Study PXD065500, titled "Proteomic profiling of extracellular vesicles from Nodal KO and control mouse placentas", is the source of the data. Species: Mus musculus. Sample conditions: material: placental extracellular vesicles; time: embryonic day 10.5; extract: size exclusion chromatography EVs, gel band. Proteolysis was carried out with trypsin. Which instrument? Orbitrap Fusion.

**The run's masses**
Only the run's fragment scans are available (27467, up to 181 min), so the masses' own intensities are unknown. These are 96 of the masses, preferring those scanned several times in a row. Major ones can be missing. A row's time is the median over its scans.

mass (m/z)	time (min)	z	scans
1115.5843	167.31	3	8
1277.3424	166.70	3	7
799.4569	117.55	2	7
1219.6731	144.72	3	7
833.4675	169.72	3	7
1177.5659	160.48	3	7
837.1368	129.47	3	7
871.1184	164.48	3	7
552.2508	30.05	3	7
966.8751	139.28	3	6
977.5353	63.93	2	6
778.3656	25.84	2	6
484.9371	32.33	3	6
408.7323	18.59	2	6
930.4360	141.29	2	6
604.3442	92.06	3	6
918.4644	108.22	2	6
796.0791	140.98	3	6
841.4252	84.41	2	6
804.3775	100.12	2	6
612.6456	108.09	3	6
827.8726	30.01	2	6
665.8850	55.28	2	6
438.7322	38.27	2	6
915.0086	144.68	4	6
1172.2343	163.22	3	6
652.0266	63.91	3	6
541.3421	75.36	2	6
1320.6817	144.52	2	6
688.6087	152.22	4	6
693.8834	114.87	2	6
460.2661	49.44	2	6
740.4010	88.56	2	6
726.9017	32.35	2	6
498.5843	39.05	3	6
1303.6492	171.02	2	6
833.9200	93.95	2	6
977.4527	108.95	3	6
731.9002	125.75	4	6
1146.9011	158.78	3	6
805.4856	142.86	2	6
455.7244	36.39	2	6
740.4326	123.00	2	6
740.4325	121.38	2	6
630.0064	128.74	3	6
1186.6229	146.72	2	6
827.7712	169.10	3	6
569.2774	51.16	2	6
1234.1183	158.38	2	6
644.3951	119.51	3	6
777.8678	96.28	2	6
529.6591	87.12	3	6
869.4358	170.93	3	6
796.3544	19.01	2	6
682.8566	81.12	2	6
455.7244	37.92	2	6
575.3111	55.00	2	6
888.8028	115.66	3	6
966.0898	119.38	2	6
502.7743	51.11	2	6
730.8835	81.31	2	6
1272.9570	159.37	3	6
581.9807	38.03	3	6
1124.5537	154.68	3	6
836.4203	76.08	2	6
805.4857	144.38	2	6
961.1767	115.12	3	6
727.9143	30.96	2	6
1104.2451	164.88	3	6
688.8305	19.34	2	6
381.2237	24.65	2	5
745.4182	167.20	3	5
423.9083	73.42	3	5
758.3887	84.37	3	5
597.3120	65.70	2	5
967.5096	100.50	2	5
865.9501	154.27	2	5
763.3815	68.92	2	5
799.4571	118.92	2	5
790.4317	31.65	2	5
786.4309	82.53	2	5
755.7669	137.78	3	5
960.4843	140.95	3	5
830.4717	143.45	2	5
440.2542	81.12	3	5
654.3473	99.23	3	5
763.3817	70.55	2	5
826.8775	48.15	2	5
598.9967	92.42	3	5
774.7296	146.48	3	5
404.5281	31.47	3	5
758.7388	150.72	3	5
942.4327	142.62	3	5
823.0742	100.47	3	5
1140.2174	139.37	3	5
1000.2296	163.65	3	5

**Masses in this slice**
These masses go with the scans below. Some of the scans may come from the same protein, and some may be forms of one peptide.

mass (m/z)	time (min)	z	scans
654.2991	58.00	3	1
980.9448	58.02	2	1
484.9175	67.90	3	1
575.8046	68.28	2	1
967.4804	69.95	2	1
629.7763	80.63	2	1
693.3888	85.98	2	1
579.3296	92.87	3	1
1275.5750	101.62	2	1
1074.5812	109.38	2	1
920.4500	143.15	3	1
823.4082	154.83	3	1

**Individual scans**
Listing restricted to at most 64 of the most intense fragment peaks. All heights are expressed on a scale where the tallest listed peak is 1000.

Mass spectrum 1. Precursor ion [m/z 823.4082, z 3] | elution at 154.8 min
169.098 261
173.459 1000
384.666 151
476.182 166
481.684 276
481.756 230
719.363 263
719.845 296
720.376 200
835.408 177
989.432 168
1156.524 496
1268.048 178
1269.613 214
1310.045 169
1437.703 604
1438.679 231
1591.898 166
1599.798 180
Peak assignments: y(6) 720.376 | y(9) +C[+58.0055]QF 1156.524 | y(10) +I 1269.613 | y(12) +PA 1437.703 | y(12) 2+ 719.363 | b(4) 476.182 | b(7) +IVF 835.408
Shortlist:
1. SMEQIVFPVPAIC[+58.0055]QFLTEETK, 90%

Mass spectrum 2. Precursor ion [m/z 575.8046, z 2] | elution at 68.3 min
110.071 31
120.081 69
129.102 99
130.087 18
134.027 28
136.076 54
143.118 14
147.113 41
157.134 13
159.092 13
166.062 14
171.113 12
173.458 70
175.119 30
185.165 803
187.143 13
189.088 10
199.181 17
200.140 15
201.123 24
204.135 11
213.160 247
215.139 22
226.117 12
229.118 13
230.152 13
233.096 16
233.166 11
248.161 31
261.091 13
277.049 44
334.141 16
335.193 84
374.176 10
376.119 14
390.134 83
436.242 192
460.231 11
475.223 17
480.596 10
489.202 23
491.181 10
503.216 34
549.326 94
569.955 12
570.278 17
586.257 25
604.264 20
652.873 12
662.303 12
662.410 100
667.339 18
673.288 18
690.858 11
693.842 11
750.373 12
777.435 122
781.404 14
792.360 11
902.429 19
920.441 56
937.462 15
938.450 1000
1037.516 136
Peak assignments: y(1) +K 147.113 | y(2) +T 248.161 | y(3) +S 335.193 | y(4) +T 436.242 | y(5) +I 549.326 | y(6) +L 662.410 | y(7) +D 777.435 | y(8) +C[+58.0055] 938.450 | y(9) +V 1037.516 | b(2) +LV 213.160 | b(3) +C[+58.0055] 374.176 | b(4) +D 489.202 | y(1)-H2O 129.102 | y(1)-NH3 130.087 | y(2)-H2O 230.152 | y(8)-H2O 920.441 | a(2) 185.165 | internal-IT-CO 187.143 | internal-TS 189.088 | internal-DL-CO 201.123 | internal-IT 215.139 | internal-DL 229.118 | internal-VC[+58.0055]-CO 233.096 | internal-VC[+58.0055] 261.091 | internal-C[+58.0055]D 277.049 | internal-VC[+58.0055]D 376.119 | internal-C[+58.0055]DL 390.134 | internal-C[+58.0055]DLI 503.216
Shortlist:
1. LVC[+58.0055]DLITSTK, 90%

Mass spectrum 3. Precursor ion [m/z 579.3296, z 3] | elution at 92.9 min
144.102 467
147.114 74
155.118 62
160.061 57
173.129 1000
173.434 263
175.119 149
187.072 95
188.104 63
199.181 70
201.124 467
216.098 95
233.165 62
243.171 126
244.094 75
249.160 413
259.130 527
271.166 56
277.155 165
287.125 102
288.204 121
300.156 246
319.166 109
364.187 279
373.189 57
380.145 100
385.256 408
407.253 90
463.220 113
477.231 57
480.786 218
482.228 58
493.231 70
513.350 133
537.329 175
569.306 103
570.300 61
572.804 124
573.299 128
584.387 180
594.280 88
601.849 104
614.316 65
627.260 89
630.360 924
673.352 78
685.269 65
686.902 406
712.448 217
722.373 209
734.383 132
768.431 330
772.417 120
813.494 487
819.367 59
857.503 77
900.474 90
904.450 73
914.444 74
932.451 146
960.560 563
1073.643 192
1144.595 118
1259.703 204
Peak assignments: y(1) +R 175.119 | y(2) +L 288.204 | y(3) +P 385.256 | y(4) +K 513.350 | y(5) +A 584.387 | y(6) +Q 712.448 | y(7) +T 813.494 | y(7) 2+ 407.253 | y(8) +F 960.560 | y(8) 2+ 480.786 | y(9) +I 1073.643 | y(9) 2+ 537.329 | y(10) 2+ +E 601.849 | y(11) +G 1259.703 | y(11) 2+ 630.360 | y(12) 2+ +L 686.902 | y(13) 2+ +Y 768.431 | b(2) +SL 201.124 | b(3) +Y 364.187 | a(2) 173.129 | internal-GE 187.072 | internal-LY-CO 249.160 | internal-LY 277.155 | internal-LGE 300.156 | internal-YLGE 463.220
Shortlist:
1. SLYLGEIFTQAKPLR, 99%

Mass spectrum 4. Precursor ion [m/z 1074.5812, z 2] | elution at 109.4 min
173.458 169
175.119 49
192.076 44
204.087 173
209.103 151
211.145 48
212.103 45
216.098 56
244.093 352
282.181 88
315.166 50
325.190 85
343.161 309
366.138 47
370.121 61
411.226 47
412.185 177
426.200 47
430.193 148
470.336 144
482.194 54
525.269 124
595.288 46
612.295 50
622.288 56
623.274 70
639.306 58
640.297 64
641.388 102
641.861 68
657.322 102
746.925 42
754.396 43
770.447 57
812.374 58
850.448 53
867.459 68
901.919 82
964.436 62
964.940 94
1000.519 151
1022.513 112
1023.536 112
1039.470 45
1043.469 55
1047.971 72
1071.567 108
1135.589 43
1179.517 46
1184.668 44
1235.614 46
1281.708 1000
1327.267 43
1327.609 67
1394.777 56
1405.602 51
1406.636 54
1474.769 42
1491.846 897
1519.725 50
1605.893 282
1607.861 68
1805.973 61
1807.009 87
Peak assignments: y(4) 470.336 | y(6) +GN 641.388 | y(7) +E 770.447 | y(9) +TE 1000.519 | y(10) +A 1071.567 | y(11) +L 1184.668 | y(12) +P 1281.708 | y(13) +L 1394.777 | y(14) +P 1491.846 | y(15) +N 1605.893 | y(17) +SL 1805.973 | b(2) +NE 244.093 | b(3) +V 343.161 | b(4) +S 430.193 | b(6) +LN 657.322 | b(8) +PL 867.459 | b(4)-H2O 412.185 | b(5)-H2O 525.269 | b(6)-H2O 639.306 | b(6)-NH3 640.297 | b(8)-NH3 850.448 | a(2) 216.098 | a(3) 315.166 | internal-PL 211.145 | internal-NP 212.103 | internal-PLA 282.181 | internal-LNP 325.190
Shortlist:
1. NEVSLNPLPLATEEGNPLLK, 99%

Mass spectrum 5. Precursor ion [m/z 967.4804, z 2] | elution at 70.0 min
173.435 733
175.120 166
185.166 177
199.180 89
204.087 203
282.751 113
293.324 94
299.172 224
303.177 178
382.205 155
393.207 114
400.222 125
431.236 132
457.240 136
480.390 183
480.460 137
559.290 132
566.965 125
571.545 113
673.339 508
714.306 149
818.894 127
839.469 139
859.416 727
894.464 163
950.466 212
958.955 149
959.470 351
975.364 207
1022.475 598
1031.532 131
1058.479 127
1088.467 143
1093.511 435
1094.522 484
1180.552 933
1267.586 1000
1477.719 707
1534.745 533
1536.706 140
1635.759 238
Peak assignments: y(1) +R 175.120 | y(2) +Q 303.177 | y(3) +Q 431.236 | y(4) +Q 559.290 | y(5) +N 673.339 | y(6) +W 859.416 | y(7) +Y 1022.475 | y(8) +A 1093.511 | y(9) +S 1180.552 | y(10) +S 1267.586 | y(12) +PL 1477.719 | y(13) +G 1534.745 | y(14) +T 1635.759 | b(3) +LGQ 299.172 | b(4) +T 400.222 | b(5) +G 457.240 | b(4)-H2O 382.205 | b(10)-H2O 894.464 | precursor-NH3 2+ 958.955 | y(8) iso1 1094.522
Shortlist:
1. LGQTGPLSSAYWNQQQR, 99%

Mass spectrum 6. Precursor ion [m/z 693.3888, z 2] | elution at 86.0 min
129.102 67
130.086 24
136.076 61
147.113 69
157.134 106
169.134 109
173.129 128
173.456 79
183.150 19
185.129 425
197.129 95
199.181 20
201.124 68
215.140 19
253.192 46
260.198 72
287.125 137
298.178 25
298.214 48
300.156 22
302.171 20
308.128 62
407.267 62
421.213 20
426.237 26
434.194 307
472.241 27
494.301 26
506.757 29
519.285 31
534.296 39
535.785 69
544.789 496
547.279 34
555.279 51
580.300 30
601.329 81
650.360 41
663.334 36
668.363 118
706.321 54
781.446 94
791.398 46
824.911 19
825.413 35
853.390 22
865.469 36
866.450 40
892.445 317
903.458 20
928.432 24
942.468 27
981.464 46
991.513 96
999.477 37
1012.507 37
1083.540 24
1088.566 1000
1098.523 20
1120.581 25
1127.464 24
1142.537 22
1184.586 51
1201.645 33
Peak assignments: y(1) +K 147.113 | y(2) +C[+58.0055] 308.128 | y(3) +I 421.213 | y(4) +L 534.296 | y(5) +E 663.334 | y(6) +Q 791.398 | y(7) +T 892.445 | y(8) +V 991.513 | y(9) +P 1088.566 | y(9) 2+ 544.789 | y(10) +I 1201.645 | y(10) 2+ 601.329 | b(2) +IA 185.129 | b(3) +I 298.214 | y(1)-H2O 129.102 | y(1)-NH3 130.086 | y(9)-H2O 2+ 535.785 | a(2) 157.134 | internal-PV-CO 169.134 | internal-VT-CO 173.129 | internal-PV 197.129 | internal-VT 201.124 | internal-PVT 298.178 | internal-PVTQ 426.237 | internal-TQEL 472.241 | internal-PVTQE 555.279 | internal-PVTQEL 668.363
Shortlist:
1. IAIPVTQELIC[+58.0055]K, 90%

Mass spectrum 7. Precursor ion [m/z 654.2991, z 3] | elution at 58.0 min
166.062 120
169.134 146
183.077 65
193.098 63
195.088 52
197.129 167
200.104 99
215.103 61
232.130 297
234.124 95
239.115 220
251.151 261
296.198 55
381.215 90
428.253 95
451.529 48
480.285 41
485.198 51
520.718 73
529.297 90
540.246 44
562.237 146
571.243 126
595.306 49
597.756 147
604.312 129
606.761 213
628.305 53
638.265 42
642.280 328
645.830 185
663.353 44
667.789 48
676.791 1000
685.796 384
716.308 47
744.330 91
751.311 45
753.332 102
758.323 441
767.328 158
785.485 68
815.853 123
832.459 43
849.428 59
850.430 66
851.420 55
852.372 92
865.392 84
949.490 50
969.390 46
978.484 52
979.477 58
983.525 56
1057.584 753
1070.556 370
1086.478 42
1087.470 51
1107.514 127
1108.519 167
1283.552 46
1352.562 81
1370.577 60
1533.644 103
Peak assignments: y(2) +VN 232.130 | y(4) +PV 428.253 | b(5) 638.265 | b(8) +C[+58.0055]GL 969.390 | b(8) 2+ 485.198 | b(9) 2+ +A 520.718 | b(10) 2+ +T 571.243 | b(11) 2+ +A 606.761 | b(12) +A 1283.552 | b(12) 2+ 642.280 | b(13) +S 1370.577 | b(13) 2+ 685.796 | b(14) +Y 1533.644 | b(14) 2+ 767.328 | b(15) 2+ +P 815.853 | b(16) 2+ +V 865.392 | y(2)-NH3 215.103 | b(10)-H2O 2+ 562.237 | b(11)-H2O 2+ 597.756 | b(13)-H2O 1352.562 | b(13)-H2O 2+ 676.791 | b(14)-H2O 2+ 758.323 | internal-PV-CO 169.134 | internal-PV 197.129 | internal-PVV 296.198
Shortlist:
1. DRDNHC[+58.0055]GLATAASYPVVN, 90%

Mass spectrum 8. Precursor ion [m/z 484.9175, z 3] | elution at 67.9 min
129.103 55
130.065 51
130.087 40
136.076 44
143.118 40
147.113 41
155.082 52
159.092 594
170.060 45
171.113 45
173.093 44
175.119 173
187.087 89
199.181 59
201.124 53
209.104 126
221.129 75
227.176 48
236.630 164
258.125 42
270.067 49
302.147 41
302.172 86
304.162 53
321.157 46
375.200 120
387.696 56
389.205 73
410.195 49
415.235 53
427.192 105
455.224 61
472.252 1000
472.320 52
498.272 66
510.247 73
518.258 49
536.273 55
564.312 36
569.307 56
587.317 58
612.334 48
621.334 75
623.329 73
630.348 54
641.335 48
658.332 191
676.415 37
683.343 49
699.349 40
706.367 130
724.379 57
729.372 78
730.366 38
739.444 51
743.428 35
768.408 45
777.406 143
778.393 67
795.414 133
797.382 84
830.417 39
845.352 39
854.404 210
Peak assignments: y(1) +R 175.119 | y(2) +E 304.162 | y(3) +A 375.200 | y(4) +P 472.252 | y(4) 2+ 236.630 | y(5) +W 658.332 | y(6) +A 729.372 | y(7) +T 830.417 | b(2) +AH 209.104 | b(5) +PGF 510.247 | b(6) +L 623.329 | b(7) +T 724.379 | b(8) +A 795.414 | y(4)-NH3 455.224 | y(5)-NH3 2+ 321.157 | b(7)-H2O 706.367 | b(8)-H2O 777.406 | b(8)-H2O 2+ 389.205 | internal-PG 155.082 | internal-TA 173.093 | internal-AW 258.125 | internal-PGF 302.147 | internal-PGFL 415.235 | internal-PGFLTA 587.317 | immonium W 159.092 | y(6) iso1 730.366
Shortlist:
1. AHPGFLTAWPAER, 99%

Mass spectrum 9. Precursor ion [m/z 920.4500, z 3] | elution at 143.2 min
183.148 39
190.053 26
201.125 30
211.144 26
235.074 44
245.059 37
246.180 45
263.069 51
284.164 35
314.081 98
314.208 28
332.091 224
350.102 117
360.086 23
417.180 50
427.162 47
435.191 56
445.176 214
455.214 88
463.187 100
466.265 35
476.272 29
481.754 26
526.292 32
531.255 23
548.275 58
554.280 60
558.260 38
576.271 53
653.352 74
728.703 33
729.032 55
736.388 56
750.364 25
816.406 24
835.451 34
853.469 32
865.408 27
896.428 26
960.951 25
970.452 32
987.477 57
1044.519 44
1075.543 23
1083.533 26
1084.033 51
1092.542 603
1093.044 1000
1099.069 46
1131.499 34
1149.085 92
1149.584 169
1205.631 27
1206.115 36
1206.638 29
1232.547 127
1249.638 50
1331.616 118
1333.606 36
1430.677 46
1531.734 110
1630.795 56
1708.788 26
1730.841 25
Peak assignments: y(2) +VK 246.180 | y(4) +TE 476.272 | y(6) +C[+58.0055]I 750.364 | y(9) +HED 1131.499 | y(10) +T 1232.547 | y(11) +V 1331.616 | y(12) +V 1430.677 | y(13) +T 1531.734 | y(14) +V 1630.795 | y(17) 2+ +EDV 987.477 | y(19) 2+ +PL 1092.542 | y(20) 2+ +L 1149.085 | y(21) 2+ +L 1205.631 | b(2) +C[+58.0055]T 263.069 | b(3) +S 350.102 | b(4) +L 463.187 | b(5) +L 576.271 | y(19)-H2O 2+ 1083.533 | y(19)-NH3 2+ 1084.033 | b(2)-H2O 245.059 | b(3)-H2O 332.091 | b(4)-H2O 445.176 | b(5)-H2O 558.260 | a(2) 235.074 | a(4) 435.191 | a(5) 548.275 | internal-LP-CO 183.148 | internal-SL 201.125 | internal-LP 211.144 | internal-SLL 314.208 | internal-PLED 455.214 | internal-PLEDV 554.280 | internal-PLEDVV 653.352 | y(19) 2+ iso1 1093.044 | y(20) 2+ iso1 1149.584 | y(21) 2+ iso1 1206.115
Shortlist:
1. C[+58.0055]TSLLPLEDVVTVVTHEDC[+58.0055]ITEVK, 90%

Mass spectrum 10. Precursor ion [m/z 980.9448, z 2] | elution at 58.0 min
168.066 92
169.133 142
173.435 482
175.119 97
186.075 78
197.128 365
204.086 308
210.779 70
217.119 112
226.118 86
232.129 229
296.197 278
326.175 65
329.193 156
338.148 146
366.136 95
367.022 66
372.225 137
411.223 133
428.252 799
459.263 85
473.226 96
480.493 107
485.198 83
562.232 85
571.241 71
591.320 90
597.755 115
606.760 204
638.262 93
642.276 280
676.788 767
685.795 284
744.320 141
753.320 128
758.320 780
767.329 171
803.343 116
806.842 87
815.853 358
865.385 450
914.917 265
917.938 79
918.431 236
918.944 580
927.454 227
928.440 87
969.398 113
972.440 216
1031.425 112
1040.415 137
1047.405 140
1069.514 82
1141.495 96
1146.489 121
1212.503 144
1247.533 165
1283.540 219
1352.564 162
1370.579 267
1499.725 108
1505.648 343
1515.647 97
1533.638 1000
The same neutral mass as scan 7, in a different charge state and at about the same time. Recurring here: scan 7's b(13), b(13) 2+, b(14), b(14) 2+, b(15) 2+, b(16) 2+, y(2) and y(4).
Peak assignments: y(2) +VN 232.129 | y(4) +PV 428.252 | y(5) +Y 591.320 | b(5) 638.262 | b(8) +C[+58.0055]GL 969.398 | b(9) +A 1040.415 | b(10) +T 1141.495 | b(10) 2+ 571.241 | b(11) +A 1212.503 | b(11) 2+ 606.760 | b(12) +A 1283.540 | b(12) 2+ 642.276 | b(13) +S 1370.579 | b(13) 2+ 685.795 | b(14) +Y 1533.638 | b(14) 2+ 767.329 | b(15) 2+ +P 815.853 | b(16) 2+ +V 865.385 | b(17) 2+ +V 914.917 | y(4)-NH3 411.223 | b(10)-H2O 2+ 562.232 | b(11)-H2O 2+ 597.755 | b(13)-H2O 1352.564 | b(13)-H2O 2+ 676.788 | b(14)-H2O 1515.647 | b(14)-H2O 2+ 758.320 | b(15)-H2O 2+ 806.842 | a(14) 1505.648 | precursor-NH3 2+ 972.440 | internal-PV-CO 169.133 | internal-PV 197.128 | internal-PVV 296.197 | internal-YPVV 459.263
Shortlist:
1. DRDNHC[+58.0055]GLATAASYPVVN, 90%

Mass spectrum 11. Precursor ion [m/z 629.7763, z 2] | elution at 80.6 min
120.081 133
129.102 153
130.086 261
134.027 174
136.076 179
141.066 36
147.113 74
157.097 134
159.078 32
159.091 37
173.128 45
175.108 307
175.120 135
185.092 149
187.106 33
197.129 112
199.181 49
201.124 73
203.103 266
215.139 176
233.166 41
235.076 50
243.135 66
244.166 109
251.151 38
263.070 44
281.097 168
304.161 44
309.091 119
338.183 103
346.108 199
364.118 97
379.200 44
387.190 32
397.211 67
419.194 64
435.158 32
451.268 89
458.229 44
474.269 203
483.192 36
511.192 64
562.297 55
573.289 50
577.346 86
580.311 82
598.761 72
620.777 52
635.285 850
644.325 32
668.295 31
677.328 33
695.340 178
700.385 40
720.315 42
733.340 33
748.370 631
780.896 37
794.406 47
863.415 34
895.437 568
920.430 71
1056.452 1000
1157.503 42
Peak assignments: y(1) +R 175.120 | y(2) +E 304.161 | y(4) +GL 474.269 | y(5) +C[+58.0055] 635.285 | y(6) +I 748.370 | y(7) +F 895.437 | y(8) +C[+58.0055] 1056.452 | y(9) +T 1157.503 | b(2) +TT 203.103 | b(3) +C[+58.0055] 364.118 | b(4) +F 511.192 | b(2)-H2O 185.092 | b(3)-H2O 346.108 | a(2) 175.108 | a(4) 483.192 | precursor-H2O 2+ 620.777 | internal-LE-CO 215.139 | internal-TC[+58.0055]-CO 235.076 | internal-LE 243.135 | internal-TC[+58.0055] 263.070 | internal-C[+58.0055]F-CO 281.097 | internal-C[+58.0055]F 309.091 | immonium F 120.081
Shortlist:
1. TTC[+58.0055]FIC[+58.0055]GLER, 90%

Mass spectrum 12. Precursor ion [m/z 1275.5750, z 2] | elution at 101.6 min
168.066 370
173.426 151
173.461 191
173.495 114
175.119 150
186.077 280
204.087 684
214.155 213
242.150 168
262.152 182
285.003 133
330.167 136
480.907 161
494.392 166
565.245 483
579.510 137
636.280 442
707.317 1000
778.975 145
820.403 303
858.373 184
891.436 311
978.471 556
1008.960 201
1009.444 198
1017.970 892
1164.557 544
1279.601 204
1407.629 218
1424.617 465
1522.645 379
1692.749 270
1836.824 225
Peak assignments: y(1) +R 175.119 | y(4) +TQC[+58.0055] 565.245 | y(5) +A 636.280 | y(6) +A 707.317 | y(7) +I 820.403 | y(8) +A 891.436 | y(9) +S 978.471 | y(10) +W 1164.557 | y(11) +D 1279.601 | y(12) +Q 1407.629 | y(13) +D 1522.645 | y(15) +GL 1692.749 | y(17) +GS 1836.824 | y(19) 2+ +PT 1017.970 | b(9) 858.373 | y(19)-H2O 2+ 1008.960 | y(19)-NH3 2+ 1009.444 | internal-LTD 330.167
Shortlist:
1. GELTDPTGSGLDQDWSAIAATQC[+58.0055]R, 90%

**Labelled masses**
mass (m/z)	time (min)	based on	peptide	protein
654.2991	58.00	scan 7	DRDNHC[+58.0055]GLATAASYPVVN	Ctsl
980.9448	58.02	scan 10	DRDNHC[+58.0055]GLATAASYPVVN	Ctsl
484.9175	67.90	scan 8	AHPGFLTAWPAER	B3gnt8
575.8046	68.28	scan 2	LVC[+58.0055]DLITSTK	Itpr3
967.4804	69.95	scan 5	LGQTGPLSSAYWNQQQR	B3gnt8
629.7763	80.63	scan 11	TTC[+58.0055]FIC[+58.0055]GLER	Itpr3 (or a close relative)
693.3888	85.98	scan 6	IAIPVTQELIC[+58.0055]K	Itpr3
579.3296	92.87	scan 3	SLYLGEIFTQAKPLR	B3gnt8
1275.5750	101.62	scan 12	GELTDPTGSGLDQDWSAIAATQC[+58.0055]R	Itpr3
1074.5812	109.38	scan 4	NEVSLNPLPLATEEGNPLLK	Slc1a5
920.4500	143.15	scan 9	C[+58.0055]TSLLPLEDVVTVVTHEDC[+58.0055]ITEVK	Itpr3
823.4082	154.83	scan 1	SMEQIVFPVPAIC[+58.0055]QFLTEETK	Itpr3

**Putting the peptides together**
- Scans 1, 2, 6, 9, 11 and 12: 6 peptides of Inositol 1,4,5-trisphosphate-gated calcium channel ITPR3 (Itpr3, P70227). These scans cover residues 643-654, 1387-1410, 1704-1727, 1736-1745, 2131-2151 and 2535-2544 of its 2670 residues. 1 of the peptides could also come from a close relative.
- Scans 3, 5 and 8: 3 peptides of UDP-GlcNAc:betaGal beta-1,3-N-acetylglucosaminyltransferase 8 (B3gnt8, Q8R3I9). These scans cover residues 60-76, 262-276 and 342-354 of its 389 residues.